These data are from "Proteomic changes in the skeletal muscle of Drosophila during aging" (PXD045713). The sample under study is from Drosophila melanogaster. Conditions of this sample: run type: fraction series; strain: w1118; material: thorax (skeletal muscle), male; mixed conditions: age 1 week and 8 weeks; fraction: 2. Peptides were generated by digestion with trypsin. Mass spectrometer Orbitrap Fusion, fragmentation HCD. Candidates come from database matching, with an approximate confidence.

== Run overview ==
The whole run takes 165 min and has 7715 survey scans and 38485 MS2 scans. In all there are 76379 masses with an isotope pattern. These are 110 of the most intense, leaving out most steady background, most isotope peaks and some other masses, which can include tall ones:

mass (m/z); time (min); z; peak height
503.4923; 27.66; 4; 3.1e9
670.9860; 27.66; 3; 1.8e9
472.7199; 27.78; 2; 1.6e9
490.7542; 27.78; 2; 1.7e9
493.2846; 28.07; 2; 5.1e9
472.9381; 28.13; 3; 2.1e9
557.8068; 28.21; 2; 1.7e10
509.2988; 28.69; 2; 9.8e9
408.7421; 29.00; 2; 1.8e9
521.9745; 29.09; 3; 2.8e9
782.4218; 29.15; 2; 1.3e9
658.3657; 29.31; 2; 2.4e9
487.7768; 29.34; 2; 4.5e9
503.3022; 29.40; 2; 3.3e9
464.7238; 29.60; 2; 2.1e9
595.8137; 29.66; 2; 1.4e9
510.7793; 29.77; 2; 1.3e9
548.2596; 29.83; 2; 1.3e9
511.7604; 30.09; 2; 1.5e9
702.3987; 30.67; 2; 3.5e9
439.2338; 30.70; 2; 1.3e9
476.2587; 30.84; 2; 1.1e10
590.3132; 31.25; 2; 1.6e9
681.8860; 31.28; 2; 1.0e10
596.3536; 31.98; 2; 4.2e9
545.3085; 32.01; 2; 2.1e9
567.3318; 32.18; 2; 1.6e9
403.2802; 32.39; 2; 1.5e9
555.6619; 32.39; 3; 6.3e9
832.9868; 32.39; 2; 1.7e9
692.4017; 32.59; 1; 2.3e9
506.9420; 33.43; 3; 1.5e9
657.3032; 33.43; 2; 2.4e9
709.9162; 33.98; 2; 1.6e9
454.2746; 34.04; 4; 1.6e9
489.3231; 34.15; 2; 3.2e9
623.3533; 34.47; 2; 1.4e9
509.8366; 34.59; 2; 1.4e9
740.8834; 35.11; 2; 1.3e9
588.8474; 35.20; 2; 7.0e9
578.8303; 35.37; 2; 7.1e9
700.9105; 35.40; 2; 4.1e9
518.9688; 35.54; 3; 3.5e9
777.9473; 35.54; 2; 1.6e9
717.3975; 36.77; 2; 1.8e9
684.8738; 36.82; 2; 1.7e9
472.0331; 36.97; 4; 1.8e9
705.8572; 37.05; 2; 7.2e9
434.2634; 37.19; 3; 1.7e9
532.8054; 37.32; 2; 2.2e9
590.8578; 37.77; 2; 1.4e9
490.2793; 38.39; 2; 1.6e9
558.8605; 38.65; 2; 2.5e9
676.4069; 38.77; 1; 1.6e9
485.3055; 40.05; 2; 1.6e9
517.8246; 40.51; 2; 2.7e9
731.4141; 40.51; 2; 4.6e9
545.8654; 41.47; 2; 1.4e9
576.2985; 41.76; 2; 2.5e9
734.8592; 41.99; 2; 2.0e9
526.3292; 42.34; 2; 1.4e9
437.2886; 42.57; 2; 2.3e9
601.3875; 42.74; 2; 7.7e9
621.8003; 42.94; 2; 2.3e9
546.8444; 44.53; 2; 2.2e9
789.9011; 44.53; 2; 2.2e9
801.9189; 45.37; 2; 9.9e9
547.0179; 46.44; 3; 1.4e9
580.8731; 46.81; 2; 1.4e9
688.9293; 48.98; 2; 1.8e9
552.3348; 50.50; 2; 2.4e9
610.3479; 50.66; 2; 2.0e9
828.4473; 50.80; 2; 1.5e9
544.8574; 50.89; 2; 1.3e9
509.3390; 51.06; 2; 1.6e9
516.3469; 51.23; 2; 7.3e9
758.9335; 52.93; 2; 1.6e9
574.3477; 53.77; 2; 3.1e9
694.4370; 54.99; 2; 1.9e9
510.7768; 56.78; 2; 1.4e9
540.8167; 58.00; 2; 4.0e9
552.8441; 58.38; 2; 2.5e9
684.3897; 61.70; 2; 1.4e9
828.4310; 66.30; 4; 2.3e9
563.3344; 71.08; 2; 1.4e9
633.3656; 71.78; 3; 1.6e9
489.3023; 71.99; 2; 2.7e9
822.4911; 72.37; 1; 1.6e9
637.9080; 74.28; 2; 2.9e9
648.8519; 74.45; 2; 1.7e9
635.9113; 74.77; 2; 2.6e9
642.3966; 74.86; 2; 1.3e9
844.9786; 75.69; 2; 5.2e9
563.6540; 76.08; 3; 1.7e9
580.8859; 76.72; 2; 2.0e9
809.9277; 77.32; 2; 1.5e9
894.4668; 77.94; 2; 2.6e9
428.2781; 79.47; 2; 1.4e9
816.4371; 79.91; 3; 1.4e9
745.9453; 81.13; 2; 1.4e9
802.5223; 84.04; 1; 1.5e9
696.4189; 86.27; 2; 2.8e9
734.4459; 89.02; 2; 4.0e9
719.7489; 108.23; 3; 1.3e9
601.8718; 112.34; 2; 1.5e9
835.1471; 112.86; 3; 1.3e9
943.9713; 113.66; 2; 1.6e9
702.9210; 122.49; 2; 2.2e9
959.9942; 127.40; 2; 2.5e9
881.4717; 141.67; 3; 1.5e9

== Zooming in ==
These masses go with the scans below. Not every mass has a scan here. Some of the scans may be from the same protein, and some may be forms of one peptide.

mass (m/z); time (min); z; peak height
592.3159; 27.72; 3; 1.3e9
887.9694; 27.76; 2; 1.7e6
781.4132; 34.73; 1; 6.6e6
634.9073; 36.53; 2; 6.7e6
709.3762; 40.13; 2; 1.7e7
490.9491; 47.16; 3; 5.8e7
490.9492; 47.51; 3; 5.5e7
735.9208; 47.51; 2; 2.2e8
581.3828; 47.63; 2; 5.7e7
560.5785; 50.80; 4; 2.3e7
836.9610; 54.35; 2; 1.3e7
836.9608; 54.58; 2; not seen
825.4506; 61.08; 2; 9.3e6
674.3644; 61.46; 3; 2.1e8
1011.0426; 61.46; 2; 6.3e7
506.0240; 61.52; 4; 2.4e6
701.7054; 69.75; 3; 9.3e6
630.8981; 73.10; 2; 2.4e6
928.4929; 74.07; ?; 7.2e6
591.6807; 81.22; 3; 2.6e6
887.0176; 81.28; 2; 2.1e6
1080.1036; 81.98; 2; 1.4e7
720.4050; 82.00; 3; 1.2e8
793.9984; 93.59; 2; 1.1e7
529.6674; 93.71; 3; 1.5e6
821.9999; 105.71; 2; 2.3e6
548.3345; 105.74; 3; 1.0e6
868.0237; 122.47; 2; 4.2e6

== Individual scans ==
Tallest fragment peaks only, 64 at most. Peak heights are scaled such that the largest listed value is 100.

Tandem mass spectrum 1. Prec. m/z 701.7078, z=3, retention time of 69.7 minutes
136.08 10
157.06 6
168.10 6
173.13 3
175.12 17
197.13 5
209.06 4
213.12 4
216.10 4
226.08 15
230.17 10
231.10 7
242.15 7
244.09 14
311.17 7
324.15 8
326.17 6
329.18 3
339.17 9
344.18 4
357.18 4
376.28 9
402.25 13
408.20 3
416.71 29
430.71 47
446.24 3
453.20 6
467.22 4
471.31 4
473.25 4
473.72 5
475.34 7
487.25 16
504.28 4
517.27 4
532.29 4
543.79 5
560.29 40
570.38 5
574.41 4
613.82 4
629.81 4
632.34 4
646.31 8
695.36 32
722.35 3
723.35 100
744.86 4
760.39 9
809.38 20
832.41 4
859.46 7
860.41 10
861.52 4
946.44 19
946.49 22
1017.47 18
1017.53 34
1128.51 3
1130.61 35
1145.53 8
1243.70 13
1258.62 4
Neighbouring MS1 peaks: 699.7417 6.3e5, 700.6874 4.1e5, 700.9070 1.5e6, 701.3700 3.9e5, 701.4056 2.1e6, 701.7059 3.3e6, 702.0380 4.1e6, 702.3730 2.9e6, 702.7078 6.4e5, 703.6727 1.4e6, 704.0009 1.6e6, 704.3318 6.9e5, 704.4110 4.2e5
Peak annotations: {"y1": 175.12, "y4": 504.28, "y5": 632.34, "y6": 760.39, "y7": 859.46, "y8": 946.49, "y9": 1017.53, "y10": 1130.61, "y11": 1243.70, "b2": 446.24, "b3": 560.29, "b4": 723.35, "b5": 860.41, "b5++": 430.71, "b6++": 487.25, "b7++": 543.79, "b9-H2O++": 613.82, "a3": 532.29, "a4": 695.36, "a5": 832.41, "QS internal": 216.10, "QSI-H2O internal": 311.17, "QSI internal": 329.18, "imm Y": 136.08, "whole tag": 230.17}
Candidate: [TMT6plex]-ESNYHLLASVQQSIER (high, 99%)

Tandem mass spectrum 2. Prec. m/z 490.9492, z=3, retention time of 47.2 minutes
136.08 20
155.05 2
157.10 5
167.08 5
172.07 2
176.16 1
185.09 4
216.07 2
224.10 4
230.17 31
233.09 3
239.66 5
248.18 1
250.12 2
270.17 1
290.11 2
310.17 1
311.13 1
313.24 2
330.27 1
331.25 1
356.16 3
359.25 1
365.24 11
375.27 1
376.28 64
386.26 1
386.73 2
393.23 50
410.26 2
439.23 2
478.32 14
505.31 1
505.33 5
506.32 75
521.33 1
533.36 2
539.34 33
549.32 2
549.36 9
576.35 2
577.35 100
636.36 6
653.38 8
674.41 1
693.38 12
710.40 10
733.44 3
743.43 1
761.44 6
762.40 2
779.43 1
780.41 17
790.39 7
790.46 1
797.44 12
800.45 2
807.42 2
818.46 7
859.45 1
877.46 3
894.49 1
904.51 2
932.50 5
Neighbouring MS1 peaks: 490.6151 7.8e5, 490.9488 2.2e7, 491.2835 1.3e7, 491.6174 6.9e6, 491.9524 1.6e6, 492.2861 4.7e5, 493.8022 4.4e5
Peak annotations: {"y1": 376.28, "y2": 539.34, "y2++": 270.17, "y3": 653.38, "y4": 710.40, "y5": 797.44, "y6": 894.49, "b1": 393.23, "b2": 506.32, "b3": 577.35, "b4": 674.41, "b5": 761.44, "b6": 818.46, "b7": 932.50, "y1-NH3": 359.25, "y2-H2O": 521.33, "y3-NH3": 636.36, "y4-NH3": 693.38, "y5-H2O": 779.43, "y5-NH3": 780.41, "y6-NH3": 877.46, "y6-NH3++": 439.23, "b5-H2O": 743.43, "b6-H2O": 800.45, "a1": 365.24, "a2": 478.32, "a3": 549.36, "a5": 733.44, "a6": 790.46, "a7": 904.51, "PS-CO internal": 157.10, "PS-H2O internal": 167.08, "GN internal": 172.07, "PS internal": 185.09, "PSGN internal": 356.16, "imm Y": 136.08, "whole tag": 230.17}
Candidate: [TMT6plex]-YIAPSGNYK[TMT6plex] (high, 99%)

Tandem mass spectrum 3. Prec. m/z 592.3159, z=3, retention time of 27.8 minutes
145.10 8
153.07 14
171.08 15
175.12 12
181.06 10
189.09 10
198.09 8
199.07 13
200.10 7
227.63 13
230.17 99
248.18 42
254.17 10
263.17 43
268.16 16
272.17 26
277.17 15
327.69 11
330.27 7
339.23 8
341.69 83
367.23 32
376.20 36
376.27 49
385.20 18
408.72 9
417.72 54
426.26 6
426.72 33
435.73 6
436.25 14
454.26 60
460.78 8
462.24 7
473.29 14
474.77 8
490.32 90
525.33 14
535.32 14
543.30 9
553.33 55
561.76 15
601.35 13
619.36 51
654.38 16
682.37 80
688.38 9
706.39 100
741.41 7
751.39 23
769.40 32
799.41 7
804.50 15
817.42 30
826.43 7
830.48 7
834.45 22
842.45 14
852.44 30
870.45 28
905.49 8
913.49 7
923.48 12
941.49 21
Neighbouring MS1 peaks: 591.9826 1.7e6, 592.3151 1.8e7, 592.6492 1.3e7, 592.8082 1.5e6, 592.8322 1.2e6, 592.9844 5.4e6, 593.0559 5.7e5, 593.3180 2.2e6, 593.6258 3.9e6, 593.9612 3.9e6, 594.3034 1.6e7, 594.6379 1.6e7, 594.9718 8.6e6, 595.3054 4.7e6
Peak annotations: {"y1": 376.27, "y2": 490.32, "y3": 619.36, "y4": 706.39, "y5": 834.45, "y6": 905.49, "b1": 367.23, "b2": 454.26, "b2++": 227.63, "b3": 553.33, "b3++": 277.17, "b4": 682.37, "b4++": 341.69, "b5": 769.40, "b5++": 385.20, "b6": 870.45, "b6++": 435.73, "b7": 941.49, "y2-NH3": 473.29, "y3-H2O": 601.35, "y4-H2O": 688.38, "y5-NH3": 817.42, "y5-H2O++": 408.72, "b2-H2O": 436.25, "b3-H2O": 535.32, "b3-H2O++": 268.16, "b5-H2O": 751.39, "b5-H2O++": 376.20, "b6-H2O": 852.44, "b6-H2O++": 426.72, "b7-H2O": 923.48, "b7-H2O++": 462.24, "a1": 339.23, "a2": 426.26, "a3": 525.33, "a4": 654.38, "a5": 741.41, "a6": 842.45, "a7": 913.49, "ST-H2O internal": 171.08, "ST internal": 189.09, "AQ internal": 200.10, "whole tag": 230.17}
Candidate: [TMT6plex]-HSVESTAQSENK[TMT6plex] (high, 99%)

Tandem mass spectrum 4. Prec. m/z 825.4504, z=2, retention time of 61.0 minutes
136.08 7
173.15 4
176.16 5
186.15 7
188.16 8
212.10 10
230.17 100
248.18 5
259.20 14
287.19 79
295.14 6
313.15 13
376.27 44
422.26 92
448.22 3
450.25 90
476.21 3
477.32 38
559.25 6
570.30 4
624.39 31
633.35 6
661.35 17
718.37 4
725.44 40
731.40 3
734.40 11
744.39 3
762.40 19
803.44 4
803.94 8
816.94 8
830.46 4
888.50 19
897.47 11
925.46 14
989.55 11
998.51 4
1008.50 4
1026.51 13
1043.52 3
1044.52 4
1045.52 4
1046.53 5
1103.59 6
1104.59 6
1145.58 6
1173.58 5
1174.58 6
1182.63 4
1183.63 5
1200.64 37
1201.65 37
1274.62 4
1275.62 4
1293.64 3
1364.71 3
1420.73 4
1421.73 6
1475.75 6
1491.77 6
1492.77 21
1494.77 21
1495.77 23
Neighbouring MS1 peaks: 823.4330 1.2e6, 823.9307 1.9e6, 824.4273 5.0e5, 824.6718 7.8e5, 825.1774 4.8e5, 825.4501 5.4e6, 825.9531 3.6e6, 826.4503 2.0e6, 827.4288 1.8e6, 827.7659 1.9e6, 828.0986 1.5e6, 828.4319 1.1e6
Peak annotations: {"y1": 376.27, "y2": 477.32, "y3": 624.39, "y4": 725.44, "y5": 888.50, "y6": 989.55, "y7": 1103.59, "y8": 1200.64, "b1": 287.19, "b2": 450.25, "b4": 661.35, "b5": 762.40, "b6": 925.46, "b7": 1026.51, "b8": 1173.58, "b9": 1274.62, "y8-H2O": 1182.63, "y8-NH3": 1183.63, "b5-H2O": 744.39, "b7-H2O": 1008.50, "a1": 259.20, "a2": 422.26, "a4": 633.35, "a5": 734.40, "a6": 897.47, "a7": 998.51, "a8": 1145.58, "p-NH3++": 816.94, "PN internal": 212.10, "PNT-H2O internal": 295.14, "PNT internal": 313.15, "YPNT internal": 476.21, "imm Y": 136.08, "whole tag": 230.17, "y7 isotope": 1104.59, "b8 isotope": 1174.58, "y8 isotope": 1201.65, "b9 isotope": 1275.62}
Candidate: [TMT6plex]-GYPNTYTFTK[TMT6plex] (high, 99%)

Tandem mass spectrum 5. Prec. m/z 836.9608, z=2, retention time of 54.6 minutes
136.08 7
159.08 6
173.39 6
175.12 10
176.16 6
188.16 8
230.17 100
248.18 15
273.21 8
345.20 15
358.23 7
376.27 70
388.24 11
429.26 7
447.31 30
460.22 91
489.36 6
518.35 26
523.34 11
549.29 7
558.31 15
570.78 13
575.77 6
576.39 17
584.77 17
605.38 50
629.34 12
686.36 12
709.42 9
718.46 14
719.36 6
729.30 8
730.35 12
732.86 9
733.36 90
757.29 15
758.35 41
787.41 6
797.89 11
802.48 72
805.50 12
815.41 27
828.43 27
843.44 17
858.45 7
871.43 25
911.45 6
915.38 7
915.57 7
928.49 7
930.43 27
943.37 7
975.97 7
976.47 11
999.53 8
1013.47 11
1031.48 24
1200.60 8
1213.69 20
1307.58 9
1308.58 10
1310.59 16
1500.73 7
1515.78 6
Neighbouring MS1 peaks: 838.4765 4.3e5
Peak annotations: {"y1": 376.27, "y2": 489.36, "y3": 576.39, "y5": 802.48, "y6": 915.57, "y9": 1213.69, "b1": 345.20, "b2": 460.22, "b5": 758.35, "b6": 871.43, "a5": 730.35, "a6": 843.44, "whole tag": 230.17}
Candidate: [TMT6plex]-DDPSNIPESIK[TMT6plex] (high, 99%)

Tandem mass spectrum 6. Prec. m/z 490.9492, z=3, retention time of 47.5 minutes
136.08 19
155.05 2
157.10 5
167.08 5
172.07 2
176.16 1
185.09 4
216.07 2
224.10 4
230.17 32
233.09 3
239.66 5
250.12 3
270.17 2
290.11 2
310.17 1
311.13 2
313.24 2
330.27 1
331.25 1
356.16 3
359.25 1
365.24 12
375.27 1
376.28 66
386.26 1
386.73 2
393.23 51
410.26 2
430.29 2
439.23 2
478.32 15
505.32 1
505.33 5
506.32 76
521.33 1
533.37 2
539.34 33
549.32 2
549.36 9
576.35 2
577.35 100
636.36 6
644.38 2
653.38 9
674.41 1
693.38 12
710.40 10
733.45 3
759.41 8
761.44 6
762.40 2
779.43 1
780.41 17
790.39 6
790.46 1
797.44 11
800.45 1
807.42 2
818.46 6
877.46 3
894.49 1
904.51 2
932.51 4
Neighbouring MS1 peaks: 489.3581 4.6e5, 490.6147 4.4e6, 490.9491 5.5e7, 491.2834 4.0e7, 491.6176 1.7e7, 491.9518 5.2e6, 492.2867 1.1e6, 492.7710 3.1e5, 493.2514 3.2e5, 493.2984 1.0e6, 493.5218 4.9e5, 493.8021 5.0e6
Same precursor as scan 2 and at about the same time. The peaks in common include scan 2's b7, y1, y2, y2++, y3, y4, y5 and y6.
Peak annotations: {"y1": 376.28, "y2": 539.34, "y2++": 270.17, "y3": 653.38, "y4": 710.40, "y5": 797.44, "y6": 894.49, "b1": 393.23, "b2": 506.32, "b3": 577.35, "b4": 674.41, "b5": 761.44, "b6": 818.46, "b7": 932.51, "y1-NH3": 359.25, "y2-H2O": 521.33, "y3-NH3": 636.36, "y4-NH3": 693.38, "y5-H2O": 779.43, "y5-NH3": 780.41, "y6-NH3": 877.46, "y6-NH3++": 439.23, "b6-H2O": 800.45, "a1": 365.24, "a2": 478.32, "a3": 549.36, "a5": 733.45, "a6": 790.46, "a7": 904.51, "PS-CO internal": 157.10, "PS-H2O internal": 167.08, "GN internal": 172.07, "PS internal": 185.09, "PSGN internal": 356.16, "imm Y": 136.08, "whole tag": 230.17}
Candidate: [TMT6plex]-YIAPSGNYK[TMT6plex] (high, 99%)

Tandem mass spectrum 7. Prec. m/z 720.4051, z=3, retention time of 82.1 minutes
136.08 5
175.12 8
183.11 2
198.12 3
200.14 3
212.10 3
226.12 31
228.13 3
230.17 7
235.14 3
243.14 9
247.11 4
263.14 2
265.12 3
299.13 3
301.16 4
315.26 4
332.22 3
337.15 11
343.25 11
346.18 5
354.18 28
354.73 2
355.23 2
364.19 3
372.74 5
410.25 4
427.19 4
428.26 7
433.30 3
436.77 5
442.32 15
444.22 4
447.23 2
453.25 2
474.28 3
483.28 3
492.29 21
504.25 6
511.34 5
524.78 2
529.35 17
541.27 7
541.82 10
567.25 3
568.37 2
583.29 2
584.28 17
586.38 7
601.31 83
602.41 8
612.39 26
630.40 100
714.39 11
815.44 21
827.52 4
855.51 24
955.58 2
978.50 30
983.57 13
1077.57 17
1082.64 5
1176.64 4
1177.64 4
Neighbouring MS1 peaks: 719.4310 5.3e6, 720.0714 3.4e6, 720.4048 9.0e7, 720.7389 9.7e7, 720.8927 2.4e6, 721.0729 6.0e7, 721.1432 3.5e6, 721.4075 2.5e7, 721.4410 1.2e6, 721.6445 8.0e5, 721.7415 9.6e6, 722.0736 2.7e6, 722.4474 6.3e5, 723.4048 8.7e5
Peak annotations: {"y1": 175.12, "y4": 447.23, "y5": 504.25, "y6": 601.31, "y6++": 301.16, "y7": 714.39, "y8": 815.44, "y9": 978.50, "y10": 1077.57, "y11": 1176.64, "b1": 343.25, "b2": 442.32, "b3": 529.35, "b4": 630.40, "b6": 855.51, "b7": 983.57, "b8": 1082.64, "y6-H2O": 583.29, "y6-NH3": 584.28, "b3-H2O": 511.34, "b4-H2O": 612.39, "a1": 315.26, "a4": 602.41, "a6": 827.52, "a7": 955.58, "PQ-CO internal": 198.12, "QV-CO internal": 200.14, "PGG internal": 212.10, "PQ internal": 226.12, "QV internal": 228.13, "VY-CO internal": 235.14, "YT-H2O internal": 247.11, "VY internal": 263.14, "YT internal": 265.12, "PGGS internal": 299.13, "VYT-H2O internal": 346.18, "PQQ internal": 354.18, "VYT internal": 364.19, "PGGSQ internal": 427.19, "PQQV internal": 453.25, "imm Y": 136.08, "whole tag": 230.17, "y11 isotope": 1177.64}
Candidate: [TMT6plex]-IVSTPQQVVYTIPGGSQR (high, 99%)

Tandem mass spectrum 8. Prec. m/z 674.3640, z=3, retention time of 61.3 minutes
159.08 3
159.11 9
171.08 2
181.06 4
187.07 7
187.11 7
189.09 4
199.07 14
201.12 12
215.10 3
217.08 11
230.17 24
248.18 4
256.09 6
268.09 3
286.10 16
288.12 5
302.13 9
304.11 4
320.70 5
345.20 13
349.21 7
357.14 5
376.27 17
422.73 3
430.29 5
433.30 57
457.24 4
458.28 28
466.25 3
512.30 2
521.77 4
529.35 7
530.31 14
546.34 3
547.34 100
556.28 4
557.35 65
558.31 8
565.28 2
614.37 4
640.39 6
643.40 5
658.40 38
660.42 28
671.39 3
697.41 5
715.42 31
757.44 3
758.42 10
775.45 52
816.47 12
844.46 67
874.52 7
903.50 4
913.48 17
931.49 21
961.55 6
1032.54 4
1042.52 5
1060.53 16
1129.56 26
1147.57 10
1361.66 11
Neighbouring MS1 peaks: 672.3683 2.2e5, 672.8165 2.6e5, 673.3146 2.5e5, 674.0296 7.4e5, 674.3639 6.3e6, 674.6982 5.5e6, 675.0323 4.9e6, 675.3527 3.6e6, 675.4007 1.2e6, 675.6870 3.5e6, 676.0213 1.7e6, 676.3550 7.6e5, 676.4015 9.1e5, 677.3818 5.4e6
Peak annotations: {"y1": 376.27, "y2": 433.30, "y3": 547.34, "y4": 660.42, "y5": 775.45, "y6": 874.52, "y7": 961.55, "b1": 345.20, "b2": 458.28, "b3": 557.35, "b4": 658.40, "b5": 715.42, "b6": 844.46, "b7": 931.49, "b8": 1060.53, "b9": 1147.57, "b11": 1361.66, "y3-NH3": 530.31, "y4-NH3": 643.40, "y5-H2O": 757.44, "y5-NH3": 758.42, "b4-H2O": 640.39, "b5-H2O": 697.41, "b7-H2O": 913.48, "b8-H2O": 1042.52, "b9-H2O": 1129.56, "a2": 430.29, "a3": 529.35, "a6": 816.47, "a7": 903.50, "a8": 1032.54, "TG internal": 159.08, "SV-CO internal": 159.11, "GE internal": 187.07, "SV internal": 187.11, "ES-CO internal": 189.09, "ES-H2O internal": 199.07, "VT internal": 201.12, "VD internal": 215.10, "ES internal": 217.08, "SES-H2O internal": 286.10, "TGE internal": 288.12, "SVD internal": 302.13, "SES internal": 304.11, "whole tag": 230.17}
Candidate: [TMT6plex]-DLVTGESESVDINGK[TMT6plex] (high, 99%)

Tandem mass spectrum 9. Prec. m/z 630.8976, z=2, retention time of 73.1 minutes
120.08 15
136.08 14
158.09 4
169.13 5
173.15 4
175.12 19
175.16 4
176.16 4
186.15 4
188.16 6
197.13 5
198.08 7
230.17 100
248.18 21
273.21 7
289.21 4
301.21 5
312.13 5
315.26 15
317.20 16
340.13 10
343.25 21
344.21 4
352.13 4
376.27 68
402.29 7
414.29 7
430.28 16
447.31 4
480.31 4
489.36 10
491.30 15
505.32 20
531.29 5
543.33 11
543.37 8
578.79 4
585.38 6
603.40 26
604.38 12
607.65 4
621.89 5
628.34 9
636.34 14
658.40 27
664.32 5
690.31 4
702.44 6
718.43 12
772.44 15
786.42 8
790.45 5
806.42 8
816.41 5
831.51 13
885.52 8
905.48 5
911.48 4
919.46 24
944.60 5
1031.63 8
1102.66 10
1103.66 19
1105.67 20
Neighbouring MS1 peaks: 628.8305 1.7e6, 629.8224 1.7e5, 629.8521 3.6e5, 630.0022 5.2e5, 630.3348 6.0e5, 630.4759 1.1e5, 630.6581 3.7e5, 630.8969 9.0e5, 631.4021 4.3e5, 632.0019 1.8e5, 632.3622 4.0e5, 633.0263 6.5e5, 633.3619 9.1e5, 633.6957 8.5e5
Peak annotations: {"y1": 376.27, "y2": 489.36, "y3": 603.40, "y4": 718.43, "y5": 831.51, "y6": 944.60, "b1": 317.20, "b2": 430.28, "b3": 543.37, "b4": 658.40, "b5": 772.44, "b6": 885.52, "a1": 289.21, "a2": 402.29, "p-H2O++": 621.89, "whole tag": 230.17}
Candidate: [TMT6plex]-SILDNIK[TMT6plex] (fairly high, 95%)

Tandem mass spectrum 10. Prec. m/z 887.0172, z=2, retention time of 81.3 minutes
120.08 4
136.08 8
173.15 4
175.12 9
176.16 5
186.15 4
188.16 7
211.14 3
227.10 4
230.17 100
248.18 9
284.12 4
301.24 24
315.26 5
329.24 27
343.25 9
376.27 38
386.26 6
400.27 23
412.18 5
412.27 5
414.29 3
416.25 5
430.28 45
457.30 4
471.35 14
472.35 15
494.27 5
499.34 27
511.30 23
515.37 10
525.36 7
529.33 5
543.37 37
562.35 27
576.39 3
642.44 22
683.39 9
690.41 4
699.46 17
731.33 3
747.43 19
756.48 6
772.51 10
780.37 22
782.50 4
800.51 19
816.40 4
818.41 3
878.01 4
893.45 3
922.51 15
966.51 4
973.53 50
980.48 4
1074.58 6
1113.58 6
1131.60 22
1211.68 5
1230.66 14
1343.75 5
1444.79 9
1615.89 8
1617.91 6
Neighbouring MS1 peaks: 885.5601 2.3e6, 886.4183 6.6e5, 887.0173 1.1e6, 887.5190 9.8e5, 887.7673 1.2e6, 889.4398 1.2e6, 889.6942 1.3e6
Peak annotations: {"y1": 376.27, "y2": 562.35, "y3": 690.41, "y4": 747.43, "y6": 973.53, "y7": 1074.58, "y8": 1131.60, "y9": 1230.66, "y10": 1343.75, "y11": 1444.79, "b1": 329.24, "b2": 430.28, "b3": 543.37, "b4": 642.44, "b5": 699.46, "b6": 800.51, "b10": 1211.68, "y8-H2O": 1113.58, "b2-H2O": 412.27, "b3-H2O": 525.36, "b6-H2O": 782.50, "a1": 301.24, "a3": 515.37, "a6": 772.51, "p-H2O++": 878.01, "PE internal": 227.10, "PEG internal": 284.12, "PEGQ internal": 412.18, "whole tag": 230.17}
Candidate: [TMT6plex]-VTIVGTPEGQWK[TMT6plex] (high, 99%)

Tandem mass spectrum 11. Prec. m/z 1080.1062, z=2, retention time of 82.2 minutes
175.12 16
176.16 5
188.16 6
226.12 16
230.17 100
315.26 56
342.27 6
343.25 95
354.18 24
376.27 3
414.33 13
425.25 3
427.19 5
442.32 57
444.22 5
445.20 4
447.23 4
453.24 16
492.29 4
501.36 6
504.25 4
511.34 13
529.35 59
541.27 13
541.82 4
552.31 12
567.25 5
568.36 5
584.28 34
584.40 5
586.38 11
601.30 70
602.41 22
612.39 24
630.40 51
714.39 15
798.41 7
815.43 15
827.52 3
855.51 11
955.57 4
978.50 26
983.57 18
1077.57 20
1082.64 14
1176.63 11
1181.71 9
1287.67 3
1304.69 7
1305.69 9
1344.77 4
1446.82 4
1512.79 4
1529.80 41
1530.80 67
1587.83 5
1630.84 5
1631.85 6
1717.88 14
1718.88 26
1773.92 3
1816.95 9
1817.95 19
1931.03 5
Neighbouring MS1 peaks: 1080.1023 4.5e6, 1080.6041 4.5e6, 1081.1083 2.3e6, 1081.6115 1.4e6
Same neutral mass as scan 7, at another charge and at about the same time. Recurring here: that scan's y4, y5, y6, y7, y8, y9, y10 and y11.
Peak annotations: {"y1": 175.12, "y4": 447.23, "y5": 504.25, "y6": 601.30, "y7": 714.39, "y8": 815.43, "y9": 978.50, "y10": 1077.57, "y11": 1176.63, "y12": 1304.69, "y14": 1529.80, "y15": 1630.84, "y16": 1717.88, "y17": 1816.95, "b1": 343.25, "b2": 442.32, "b3": 529.35, "b4": 630.40, "b6": 855.51, "b7": 983.57, "b8": 1082.64, "b9": 1181.71, "b10": 1344.77, "y6-NH3": 584.28, "y8-NH3": 798.41, "y12-NH3": 1287.67, "y14-NH3": 1512.79, "b3-H2O": 511.34, "b4-H2O": 612.39, "a1": 315.26, "a2": 414.33, "a3": 501.36, "a4": 602.41, "a6": 827.52, "a7": 955.57, "PQ internal": 226.12, "PQQ internal": 354.18, "PGGSQ internal": 427.19, "PQQV internal": 453.24, "PQQVV internal": 552.31, "whole tag": 230.17, "y12 isotope": 1305.69, "y14 isotope": 1530.80, "y15 isotope": 1631.85, "y16 isotope": 1718.88, "y17 isotope": 1817.95}
Candidate: [TMT6plex]-IVSTPQQVVYTIPGGSQR (high, 99%)

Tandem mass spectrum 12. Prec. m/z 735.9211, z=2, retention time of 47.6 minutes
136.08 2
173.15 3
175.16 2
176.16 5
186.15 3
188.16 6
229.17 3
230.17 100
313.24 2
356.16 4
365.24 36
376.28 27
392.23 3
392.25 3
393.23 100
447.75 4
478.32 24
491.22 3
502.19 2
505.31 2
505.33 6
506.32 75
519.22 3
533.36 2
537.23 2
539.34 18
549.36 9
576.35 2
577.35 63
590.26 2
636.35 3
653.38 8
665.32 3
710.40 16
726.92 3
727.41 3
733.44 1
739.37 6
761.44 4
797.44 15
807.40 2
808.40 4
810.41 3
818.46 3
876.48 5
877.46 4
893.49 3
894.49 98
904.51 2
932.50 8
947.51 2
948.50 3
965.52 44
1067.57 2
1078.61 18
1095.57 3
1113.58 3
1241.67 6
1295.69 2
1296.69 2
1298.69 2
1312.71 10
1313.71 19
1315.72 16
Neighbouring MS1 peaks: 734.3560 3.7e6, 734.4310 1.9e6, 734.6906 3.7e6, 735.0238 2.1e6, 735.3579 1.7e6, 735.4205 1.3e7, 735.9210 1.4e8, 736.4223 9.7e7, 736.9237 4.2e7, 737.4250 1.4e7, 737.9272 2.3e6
The same neutral mass as scan 2, in a different charge state and at about the same time. The peaks in common include that scan's b6, b7, y1, y2, y3, y4, y5 and y6.
Peak annotations: {"y1": 376.28, "y2": 539.34, "y3": 653.38, "y4": 710.40, "y5": 797.44, "y6": 894.49, "y6++": 447.75, "y7": 965.52, "y8": 1078.61, "b1": 393.23, "b2": 506.32, "b3": 577.35, "b5": 761.44, "b6": 818.46, "b7": 932.50, "b8": 1095.57, "y3-NH3": 636.35, "y6-H2O": 876.48, "y6-NH3": 877.46, "y7-H2O": 947.51, "y7-NH3": 948.50, "a1": 365.24, "a2": 478.32, "a3": 549.36, "a5": 733.44, "a7": 904.51, "a8": 1067.57, "p-H2O++": 726.92, "p-NH3++": 727.41, "PSGN internal": 356.16, "PSGNY internal": 519.22, "imm Y": 136.08, "whole tag": 230.17}
Candidate: [TMT6plex]-YIAPSGNYK[TMT6plex] (high, 99%)

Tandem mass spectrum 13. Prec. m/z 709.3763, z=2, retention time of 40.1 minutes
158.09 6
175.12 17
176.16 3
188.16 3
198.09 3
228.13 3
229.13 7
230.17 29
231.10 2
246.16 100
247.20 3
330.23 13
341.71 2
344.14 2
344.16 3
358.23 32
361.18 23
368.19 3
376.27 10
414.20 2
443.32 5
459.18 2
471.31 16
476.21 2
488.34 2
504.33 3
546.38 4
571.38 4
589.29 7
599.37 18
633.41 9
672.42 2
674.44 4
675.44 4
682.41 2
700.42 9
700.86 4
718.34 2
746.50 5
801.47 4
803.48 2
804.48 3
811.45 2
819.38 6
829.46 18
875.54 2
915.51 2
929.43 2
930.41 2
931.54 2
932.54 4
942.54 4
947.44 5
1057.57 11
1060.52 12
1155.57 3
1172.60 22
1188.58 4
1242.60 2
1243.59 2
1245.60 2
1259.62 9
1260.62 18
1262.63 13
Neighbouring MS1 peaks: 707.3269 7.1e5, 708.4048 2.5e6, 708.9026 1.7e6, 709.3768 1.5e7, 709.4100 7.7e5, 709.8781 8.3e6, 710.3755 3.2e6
Peak annotations: {"y1": 175.12, "y2": 246.16, "y3": 361.18, "y4": 476.21, "y5": 589.29, "y6": 718.34, "y7": 819.38, "y8": 947.44, "y9": 1060.52, "b1": 358.23, "b2": 471.31, "b3": 599.37, "b4": 700.42, "b5": 829.46, "b6": 942.54, "b7": 1057.57, "b8": 1172.60, "y1-NH3": 158.09, "y2-NH3": 229.13, "y3-NH3": 344.16, "y4-NH3": 459.18, "y8-H2O": 929.43, "y8-NH3": 930.41, "b4-H2O": 682.41, "b5-H2O": 811.45, "b8-NH3": 1155.57, "a1": 330.23, "a2": 443.32, "a3": 571.38, "a4": 672.42, "a5": 801.47, "p-NH3++": 700.86, "TE internal": 231.10, "LDD internal": 344.14, "whole tag": 230.17}
Candidate: [TMT6plex]-QLQTELDDAR (high, 99%)

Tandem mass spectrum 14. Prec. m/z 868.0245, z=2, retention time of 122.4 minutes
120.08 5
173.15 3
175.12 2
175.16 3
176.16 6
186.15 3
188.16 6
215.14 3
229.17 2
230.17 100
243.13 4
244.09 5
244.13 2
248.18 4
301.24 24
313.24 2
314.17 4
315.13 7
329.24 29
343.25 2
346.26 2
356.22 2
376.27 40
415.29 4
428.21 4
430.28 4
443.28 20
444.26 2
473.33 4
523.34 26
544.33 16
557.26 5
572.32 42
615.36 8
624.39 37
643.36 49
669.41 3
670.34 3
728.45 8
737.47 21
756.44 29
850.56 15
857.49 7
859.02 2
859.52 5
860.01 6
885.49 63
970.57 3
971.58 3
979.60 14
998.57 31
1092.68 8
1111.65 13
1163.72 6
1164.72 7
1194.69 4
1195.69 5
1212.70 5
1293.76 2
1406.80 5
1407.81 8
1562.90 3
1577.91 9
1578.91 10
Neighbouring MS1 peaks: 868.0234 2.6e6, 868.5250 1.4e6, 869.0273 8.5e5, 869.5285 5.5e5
Peak annotations: {"y1": 376.27, "y2": 523.34, "y3": 624.39, "y4": 737.47, "y5": 850.56, "y6": 979.60, "y7": 1092.68, "y8": 1163.72, "y10": 1406.80, "b1": 329.24, "b2": 443.28, "b3": 572.32, "b4": 643.36, "b5": 756.44, "b6": 885.49, "b7": 998.57, "b8": 1111.65, "b9": 1212.70, "b9-H2O": 1194.69, "a1": 301.24, "a2": 415.29, "a3": 544.33, "a4": 615.36, "a5": 728.45, "a6": 857.49, "a7": 970.57, "p-H2O++": 859.02, "IT internal": 215.14, "IE internal": 243.13, "NE internal": 244.09, "EAI internal": 314.17, "NEA internal": 315.13, "IEI internal": 356.22, "NEAI internal": 428.21, "imm F": 120.08, "whole tag": 230.17, "a7 isotope": 971.58, "y8 isotope": 1164.72, "b9-H2O isotope": 1195.69, "y10 isotope": 1407.81}
Candidate: [TMT6plex]-VNEAIEIITFK[TMT6plex] (high, 99%)

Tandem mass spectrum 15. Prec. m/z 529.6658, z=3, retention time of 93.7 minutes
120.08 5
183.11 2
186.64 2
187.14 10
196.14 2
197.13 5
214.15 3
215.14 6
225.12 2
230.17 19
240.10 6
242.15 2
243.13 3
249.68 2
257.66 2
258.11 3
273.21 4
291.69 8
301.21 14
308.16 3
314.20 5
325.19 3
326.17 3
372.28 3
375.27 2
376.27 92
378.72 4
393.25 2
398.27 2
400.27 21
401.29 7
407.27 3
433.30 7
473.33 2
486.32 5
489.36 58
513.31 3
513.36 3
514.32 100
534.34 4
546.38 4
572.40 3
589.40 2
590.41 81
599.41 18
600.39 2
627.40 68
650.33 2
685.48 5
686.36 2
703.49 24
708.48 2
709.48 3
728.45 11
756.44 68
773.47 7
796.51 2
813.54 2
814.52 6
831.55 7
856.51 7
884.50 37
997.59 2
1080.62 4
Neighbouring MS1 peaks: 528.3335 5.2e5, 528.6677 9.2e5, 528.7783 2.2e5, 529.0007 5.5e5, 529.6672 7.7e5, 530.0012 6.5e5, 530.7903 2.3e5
Peak annotations: {"y1": 376.27, "y2": 489.36, "y3": 590.41, "y4": 703.49, "y5": 831.55, "b1": 301.21, "b2": 400.27, "b3": 514.32, "b4": 627.40, "b5": 756.44, "b6": 884.50, "b7": 997.59, "y3-H2O": 572.40, "y4-H2O": 685.48, "y5-H2O": 813.54, "y5-NH3": 814.52, "y5-H2O++": 407.27, "b8-H2O": 1080.62, "a1": 273.21, "a2": 372.28, "a3": 486.32, "a4": 599.41, "a5": 728.45, "a6": 856.51, "LT-CO internal": 187.14, "LT-H2O internal": 197.13, "QL-CO internal": 214.15, "LT internal": 215.14, "LE-H2O internal": 225.12, "EQ-H2O internal": 240.10, "QL internal": 242.15, "LE internal": 243.13, "EQ internal": 258.11, "whole tag": 230.17}
Candidate: [TMT6plex]-AVNLEQLTIK[TMT6plex] (high, 99%)

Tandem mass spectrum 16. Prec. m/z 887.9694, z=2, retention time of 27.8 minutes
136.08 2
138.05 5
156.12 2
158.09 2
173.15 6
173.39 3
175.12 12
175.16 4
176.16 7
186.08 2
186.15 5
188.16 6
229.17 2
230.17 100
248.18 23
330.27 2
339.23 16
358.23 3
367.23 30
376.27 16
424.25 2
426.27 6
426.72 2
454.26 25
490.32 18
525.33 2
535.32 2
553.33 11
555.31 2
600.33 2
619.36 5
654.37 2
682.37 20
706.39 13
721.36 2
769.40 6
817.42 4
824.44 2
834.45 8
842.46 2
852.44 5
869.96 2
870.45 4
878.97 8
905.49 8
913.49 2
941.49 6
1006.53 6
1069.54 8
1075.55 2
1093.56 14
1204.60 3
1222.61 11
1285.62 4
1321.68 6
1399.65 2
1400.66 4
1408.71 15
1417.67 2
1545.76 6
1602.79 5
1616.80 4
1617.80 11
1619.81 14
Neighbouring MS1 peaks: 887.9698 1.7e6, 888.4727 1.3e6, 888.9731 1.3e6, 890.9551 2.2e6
Same neutral mass as scan 3, in a different charge state and at about the same time. Recurring here: scan 3's b6, b7, y1, y2, y3, y4, y5 and y6.
Peak annotations: {"y1": 376.27, "y2": 490.32, "y3": 619.36, "y4": 706.39, "y5": 834.45, "y6": 905.49, "y7": 1006.53, "y8": 1093.56, "y9": 1222.61, "y10": 1321.68, "y11": 1408.71, "b1": 367.23, "b2": 454.26, "b3": 553.33, "b4": 682.37, "b5": 769.40, "b6": 870.45, "b7": 941.49, "b8": 1069.54, "b10": 1285.62, "b11": 1399.65, "y5-NH3": 817.42, "y8-H2O": 1075.55, "y9-H2O": 1204.60, "b3-H2O": 535.32, "b6-H2O": 852.44, "b6-H2O++": 426.72, "a1": 339.23, "a2": 426.27, "a3": 525.33, "a4": 654.37, "a6": 842.46, "a7": 913.49, "p-H2O++": 878.97, "whole tag": 230.17}
Candidate: [TMT6plex]-HSVESTAQSENK[TMT6plex] (high, 99%)

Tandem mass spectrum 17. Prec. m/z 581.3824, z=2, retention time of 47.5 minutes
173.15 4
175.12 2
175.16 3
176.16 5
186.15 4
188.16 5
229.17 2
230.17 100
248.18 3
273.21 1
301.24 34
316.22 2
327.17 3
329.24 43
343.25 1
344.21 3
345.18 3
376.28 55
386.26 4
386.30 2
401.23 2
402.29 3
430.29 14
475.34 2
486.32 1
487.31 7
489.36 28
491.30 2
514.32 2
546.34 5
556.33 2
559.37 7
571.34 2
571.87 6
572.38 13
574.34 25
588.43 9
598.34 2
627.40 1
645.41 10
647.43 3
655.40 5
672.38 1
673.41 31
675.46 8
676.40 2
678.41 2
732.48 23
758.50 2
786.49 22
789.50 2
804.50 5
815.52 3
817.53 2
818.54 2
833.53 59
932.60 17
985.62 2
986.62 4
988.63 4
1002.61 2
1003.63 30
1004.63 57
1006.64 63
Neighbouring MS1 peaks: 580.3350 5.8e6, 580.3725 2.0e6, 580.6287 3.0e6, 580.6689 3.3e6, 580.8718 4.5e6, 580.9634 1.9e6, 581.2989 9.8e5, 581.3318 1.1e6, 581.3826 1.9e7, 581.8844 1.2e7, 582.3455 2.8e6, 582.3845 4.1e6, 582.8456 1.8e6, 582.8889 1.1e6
Peak annotations: {"y1": 376.28, "y2": 489.36, "y3": 588.43, "y4": 675.46, "y5": 732.48, "y6": 833.53, "b1": 329.24, "b2": 430.29, "b3": 487.31, "b4": 574.34, "b5": 673.41, "b6": 786.49, "y6-H2O": 815.52, "b4-H2O": 556.33, "b5-H2O": 655.40, "a1": 301.24, "a2": 402.29, "a4": 546.34, "a5": 645.41, "a6": 758.50, "p-H2O++": 572.38, "TGSV internal": 345.18, "whole tag": 230.17}
Candidate: [TMT6plex]-VTGSVIK[TMT6plex] (high, 99%)
Probably mixed in: [TMT6plex]-NGLGTLK[TMT6plex] [z=2] - b2 401.23, b3 514.32, b4 571.34, y4 647.43, b5 672.38, y6 817.53

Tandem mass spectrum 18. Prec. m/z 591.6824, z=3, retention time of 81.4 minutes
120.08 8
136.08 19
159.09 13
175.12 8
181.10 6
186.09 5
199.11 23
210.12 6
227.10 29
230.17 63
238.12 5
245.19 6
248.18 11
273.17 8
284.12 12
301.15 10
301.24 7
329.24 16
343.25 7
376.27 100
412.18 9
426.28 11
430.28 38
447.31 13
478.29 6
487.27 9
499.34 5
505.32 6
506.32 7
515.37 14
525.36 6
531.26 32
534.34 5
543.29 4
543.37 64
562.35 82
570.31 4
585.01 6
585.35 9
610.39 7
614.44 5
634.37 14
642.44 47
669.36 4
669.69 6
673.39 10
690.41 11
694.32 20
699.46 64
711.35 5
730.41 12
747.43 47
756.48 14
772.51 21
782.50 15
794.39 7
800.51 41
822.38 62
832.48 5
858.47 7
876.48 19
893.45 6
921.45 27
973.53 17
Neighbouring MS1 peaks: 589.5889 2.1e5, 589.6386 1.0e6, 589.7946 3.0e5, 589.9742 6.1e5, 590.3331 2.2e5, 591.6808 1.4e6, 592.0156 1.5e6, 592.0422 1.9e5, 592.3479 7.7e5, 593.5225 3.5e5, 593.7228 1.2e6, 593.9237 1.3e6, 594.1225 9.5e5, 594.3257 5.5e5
The same neutral mass as scan 10, in a different charge state and at about the same time. Recurring here: that scan's b4, b5, b6, y1, y2, y3, y4 and y6.
Peak annotations: {"y1": 376.27, "y2": 562.35, "y3": 690.41, "y4": 747.43, "y5": 876.48, "y6": 973.53, "y6++": 487.27, "b1": 329.24, "b2": 430.28, "b3": 543.37, "b4": 642.44, "b5": 699.46, "b6": 800.51, "y2-NH3++": 273.17, "y3-NH3": 673.39, "y4-NH3": 730.41, "y5-H2O": 858.47, "b3-H2O": 525.36, "b6-H2O": 782.50, "a1": 301.24, "a3": 515.37, "a4": 614.44, "a6": 772.51, "TP-H2O internal": 181.10, "GQ internal": 186.09, "TP internal": 199.11, "PE internal": 227.10, "PEG internal": 284.12, "PEGQ internal": 412.18, "imm W": 159.09, "whole tag": 230.17}
Candidate: [TMT6plex]-VTIVGTPEGQWK[TMT6plex] (high, 99%)

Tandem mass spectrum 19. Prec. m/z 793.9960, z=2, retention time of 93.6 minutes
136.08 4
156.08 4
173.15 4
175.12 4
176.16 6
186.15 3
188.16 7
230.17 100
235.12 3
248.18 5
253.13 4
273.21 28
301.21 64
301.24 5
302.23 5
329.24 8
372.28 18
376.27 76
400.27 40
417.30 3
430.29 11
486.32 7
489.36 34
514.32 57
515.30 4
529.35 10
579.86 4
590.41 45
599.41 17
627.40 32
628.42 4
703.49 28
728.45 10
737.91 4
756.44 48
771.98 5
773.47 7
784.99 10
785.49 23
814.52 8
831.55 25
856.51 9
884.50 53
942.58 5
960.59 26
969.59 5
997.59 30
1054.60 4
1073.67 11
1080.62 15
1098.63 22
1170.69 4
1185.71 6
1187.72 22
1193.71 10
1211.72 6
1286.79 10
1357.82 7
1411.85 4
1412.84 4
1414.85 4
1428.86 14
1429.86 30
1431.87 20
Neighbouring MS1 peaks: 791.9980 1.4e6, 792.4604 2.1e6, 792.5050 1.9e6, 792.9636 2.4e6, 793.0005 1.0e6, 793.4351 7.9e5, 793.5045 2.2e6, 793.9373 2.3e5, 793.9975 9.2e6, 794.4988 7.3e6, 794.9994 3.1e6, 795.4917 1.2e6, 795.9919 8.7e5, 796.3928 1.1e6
Same neutral mass as scan 15, in a different charge state and at about the same time. Recurring here: that scan's b5, b6, b7, y1, y2, y3, y4 and y5.
Peak annotations: {"y1": 376.27, "y2": 489.36, "y3": 590.41, "y4": 703.49, "y5": 831.55, "y6": 960.59, "y7": 1073.67, "y8": 1187.72, "y9": 1286.79, "b1": 301.21, "b2": 400.27, "b3": 514.32, "b4": 627.40, "b5": 756.44, "b6": 884.50, "b7": 997.59, "b8": 1098.63, "b9": 1211.72, "y5-NH3": 814.52, "y6-H2O": 942.58, "y8-NH3": 1170.69, "b8-H2O": 1080.62, "b9-H2O": 1193.71, "a1": 273.21, "a2": 372.28, "a3": 486.32, "a4": 599.41, "a5": 728.45, "a6": 856.51, "a7": 969.59, "p-H2O++": 784.99, "p-NH3++": 785.49, "whole tag": 230.17}
Candidate: [TMT6plex]-AVNLEQLTIK[TMT6plex] (high, 99%)

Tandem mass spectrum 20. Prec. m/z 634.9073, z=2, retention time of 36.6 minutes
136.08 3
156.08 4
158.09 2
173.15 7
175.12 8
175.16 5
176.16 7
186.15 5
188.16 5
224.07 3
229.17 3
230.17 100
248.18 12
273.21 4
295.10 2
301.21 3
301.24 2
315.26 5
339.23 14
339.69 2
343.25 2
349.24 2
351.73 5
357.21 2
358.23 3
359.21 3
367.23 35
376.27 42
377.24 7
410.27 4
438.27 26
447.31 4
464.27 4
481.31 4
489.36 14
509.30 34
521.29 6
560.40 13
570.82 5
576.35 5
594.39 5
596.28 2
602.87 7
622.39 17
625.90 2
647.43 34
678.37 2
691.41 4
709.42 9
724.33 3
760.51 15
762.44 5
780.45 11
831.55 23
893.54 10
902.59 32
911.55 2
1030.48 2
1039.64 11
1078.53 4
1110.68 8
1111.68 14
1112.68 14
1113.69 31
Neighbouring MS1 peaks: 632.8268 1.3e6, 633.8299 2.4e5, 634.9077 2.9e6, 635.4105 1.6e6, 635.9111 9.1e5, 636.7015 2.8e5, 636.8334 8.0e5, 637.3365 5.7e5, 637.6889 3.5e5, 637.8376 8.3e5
Peak annotations: {"y1": 376.27, "y2": 489.36, "y3": 560.40, "y4": 647.43, "y5": 760.51, "y6": 831.55, "y7": 902.59, "b1": 367.23, "b2": 438.27, "b3": 509.30, "b4": 622.39, "b5": 709.42, "b6": 780.45, "b7": 893.54, "b5-H2O": 691.41, "b6-H2O": 762.44, "a1": 339.23, "a2": 410.27, "a3": 481.31, "a4": 594.39, "p-H2O++": 625.90, "whole tag": 230.17}
Candidate: [TMT6plex]-HAAISAIK[TMT6plex] (high, 99%)

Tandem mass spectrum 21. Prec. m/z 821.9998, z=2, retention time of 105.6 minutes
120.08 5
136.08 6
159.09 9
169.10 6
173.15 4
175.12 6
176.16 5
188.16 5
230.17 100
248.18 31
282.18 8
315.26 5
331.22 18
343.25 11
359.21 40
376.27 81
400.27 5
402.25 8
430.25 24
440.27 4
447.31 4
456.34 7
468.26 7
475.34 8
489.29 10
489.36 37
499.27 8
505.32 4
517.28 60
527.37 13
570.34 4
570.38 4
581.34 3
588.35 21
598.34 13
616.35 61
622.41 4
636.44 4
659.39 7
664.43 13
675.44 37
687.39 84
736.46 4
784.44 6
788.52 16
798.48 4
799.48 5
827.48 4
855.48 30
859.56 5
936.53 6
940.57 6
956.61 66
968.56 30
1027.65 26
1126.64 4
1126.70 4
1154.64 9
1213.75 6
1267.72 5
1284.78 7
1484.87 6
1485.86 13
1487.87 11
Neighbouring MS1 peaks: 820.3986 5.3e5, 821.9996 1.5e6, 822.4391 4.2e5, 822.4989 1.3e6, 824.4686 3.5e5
Peak annotations: {"y1": 376.27, "y2": 489.36, "y3": 675.44, "y4": 788.52, "y5": 859.56, "y6": 956.61, "y7": 1027.65, "y9": 1213.75, "y10": 1284.78, "b1": 359.21, "b2": 430.25, "b3": 517.28, "b4": 616.35, "b5": 687.39, "b6": 784.44, "b7": 855.48, "b8": 968.56, "b9": 1154.64, "b10": 1267.72, "b3-H2O": 499.27, "b4-H2O": 598.34, "a1": 331.22, "a2": 402.25, "a3": 489.29, "a4": 588.35, "a5": 659.39, "a7": 827.48, "a8": 940.57, "a9": 1126.64, "AP internal": 169.10, "PAL internal": 282.18, "PALW internal": 468.26, "PALWL internal": 581.34, "imm W": 159.09, "whole tag": 230.17}
Candidate: [TMT6plex]-EASVAPALWLK[TMT6plex] (high, 99%)

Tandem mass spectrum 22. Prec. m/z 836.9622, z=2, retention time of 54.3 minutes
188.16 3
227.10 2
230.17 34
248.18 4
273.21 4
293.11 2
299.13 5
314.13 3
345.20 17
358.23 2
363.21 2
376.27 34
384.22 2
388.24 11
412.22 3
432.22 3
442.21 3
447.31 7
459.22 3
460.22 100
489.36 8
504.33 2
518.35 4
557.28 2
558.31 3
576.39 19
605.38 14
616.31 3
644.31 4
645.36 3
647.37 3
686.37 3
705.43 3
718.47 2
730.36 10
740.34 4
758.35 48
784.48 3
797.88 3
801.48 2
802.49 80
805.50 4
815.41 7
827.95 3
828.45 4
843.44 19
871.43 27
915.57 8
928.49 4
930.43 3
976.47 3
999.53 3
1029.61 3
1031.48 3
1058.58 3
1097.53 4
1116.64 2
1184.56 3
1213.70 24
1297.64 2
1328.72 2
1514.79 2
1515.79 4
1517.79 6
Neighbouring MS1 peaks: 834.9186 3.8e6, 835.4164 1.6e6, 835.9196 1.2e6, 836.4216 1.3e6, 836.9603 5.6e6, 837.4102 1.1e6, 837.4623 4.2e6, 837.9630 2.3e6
The same precursor as scan 5 and at about the same time. The peaks in common include that scan's b5, b6, y1, y2, y3, y5, y6 and y9.
Peak annotations: {"y1": 376.27, "y2": 489.36, "y3": 576.39, "y4": 705.43, "y5": 802.49, "y6": 915.57, "y7": 1029.61, "y8": 1116.64, "y9": 1213.70, "y10": 1328.72, "b1": 345.20, "b2": 460.22, "b3": 557.28, "b4": 644.31, "b5": 758.35, "b6": 871.43, "b8": 1097.53, "b9": 1184.56, "b10": 1297.64, "y5-H2O": 784.48, "b2-H2O": 442.21, "b5-H2O": 740.34, "a4": 616.31, "a5": 730.36, "a6": 843.44, "p-H2O++": 827.95, "p-NH3++": 828.45, "PE internal": 227.10, "PSN internal": 299.13, "PES internal": 314.13, "PSNI internal": 412.22, "whole tag": 230.17}
Candidate: [TMT6plex]-DDPSNIPESIK[TMT6plex] (high, 99%)

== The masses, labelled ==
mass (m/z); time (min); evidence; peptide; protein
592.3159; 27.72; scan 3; [TMT6plex]-HSVESTAQSENK[TMT6plex]; Vha68-2
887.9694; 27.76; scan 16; [TMT6plex]-HSVESTAQSENK[TMT6plex]; Vha68-2
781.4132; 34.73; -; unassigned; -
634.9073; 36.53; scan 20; [TMT6plex]-HAAISAIK[TMT6plex]; aret-RB
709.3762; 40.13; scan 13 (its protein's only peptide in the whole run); [TMT6plex]-QLQTELDDAR; Wrb (rests on one peptide)
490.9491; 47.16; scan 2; [TMT6plex]-YIAPSGNYK[TMT6plex]; Vha68-2
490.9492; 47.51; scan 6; [TMT6plex]-YIAPSGNYK[TMT6plex]; Vha68-2
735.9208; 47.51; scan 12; [TMT6plex]-YIAPSGNYK[TMT6plex]; Vha68-2
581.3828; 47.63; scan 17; [TMT6plex]-VTGSVIK[TMT6plex]; Imp
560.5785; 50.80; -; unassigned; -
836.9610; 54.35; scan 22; [TMT6plex]-DDPSNIPESIK[TMT6plex]; wat
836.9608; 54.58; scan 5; [TMT6plex]-DDPSNIPESIK[TMT6plex]; wat
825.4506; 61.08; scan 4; [TMT6plex]-GYPNTYTFTK[TMT6plex]; wat
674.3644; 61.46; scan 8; [TMT6plex]-DLVTGESESVDINGK[TMT6plex]; fon
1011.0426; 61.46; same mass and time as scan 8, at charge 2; [TMT6plex]-DLVTGESESVDINGK[TMT6plex]; fon
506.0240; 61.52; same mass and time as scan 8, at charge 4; [TMT6plex]-DLVTGESESVDINGK[TMT6plex]; fon
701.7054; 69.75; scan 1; [TMT6plex]-ESNYHLLASVQQSIER; Gdh
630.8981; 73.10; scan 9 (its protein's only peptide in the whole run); [TMT6plex]-SILDNIK[TMT6plex]; MED24 (rests on one peptide)
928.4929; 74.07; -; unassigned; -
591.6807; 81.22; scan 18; [TMT6plex]-VTIVGTPEGQWK[TMT6plex]; Imp
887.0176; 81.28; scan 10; [TMT6plex]-VTIVGTPEGQWK[TMT6plex]; Imp
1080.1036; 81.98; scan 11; [TMT6plex]-IVSTPQQVVYTIPGGSQR; fon
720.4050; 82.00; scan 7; [TMT6plex]-IVSTPQQVVYTIPGGSQR; fon
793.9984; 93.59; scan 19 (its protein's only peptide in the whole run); [TMT6plex]-AVNLEQLTIK[TMT6plex]; f-cup (rests on one peptide)
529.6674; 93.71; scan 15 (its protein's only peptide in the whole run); [TMT6plex]-AVNLEQLTIK[TMT6plex]; f-cup (rests on one peptide)
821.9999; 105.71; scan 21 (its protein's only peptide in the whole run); [TMT6plex]-EASVAPALWLK[TMT6plex]; Uncharacterized protein, isoform E (M9PEM2) (rests on one peptide)
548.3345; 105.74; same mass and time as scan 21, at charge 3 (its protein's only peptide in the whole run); [TMT6plex]-EASVAPALWLK[TMT6plex]; Uncharacterized protein, isoform E (M9PEM2) (rests on one peptide)
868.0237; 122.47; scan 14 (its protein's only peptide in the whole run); [TMT6plex]-VNEAIEIITFK[TMT6plex]; hyd (rests on one peptide)

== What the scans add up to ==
- Scans 2, 3, 6, 12 and 16: 2 peptides of V-type proton ATPase catalytic subunit A isoform 2 (Vha68-2, Q27331). These scans cover residues 175-183 and 550-561 of its 614 residues.
- Scans 4, 5 and 22: 2 peptides of Fatty acyl-CoA reductase wat (wat, Q8MS59). These scans cover residues 226-235 and 475-485 of its 517 residues.
- Scans 7, 8 and 11: 2 peptides of Fondue, isoform B (fon, Q9VIX7). These scans cover residues 240-257 and 539-553 of its 577 residues.
- Scans 10, 17 and 18: 2 peptides of IGF-II mRNA-binding protein, isoform L (Imp, M9NF14). These scans cover residues 420-431 and 482-488 of its 638 residues.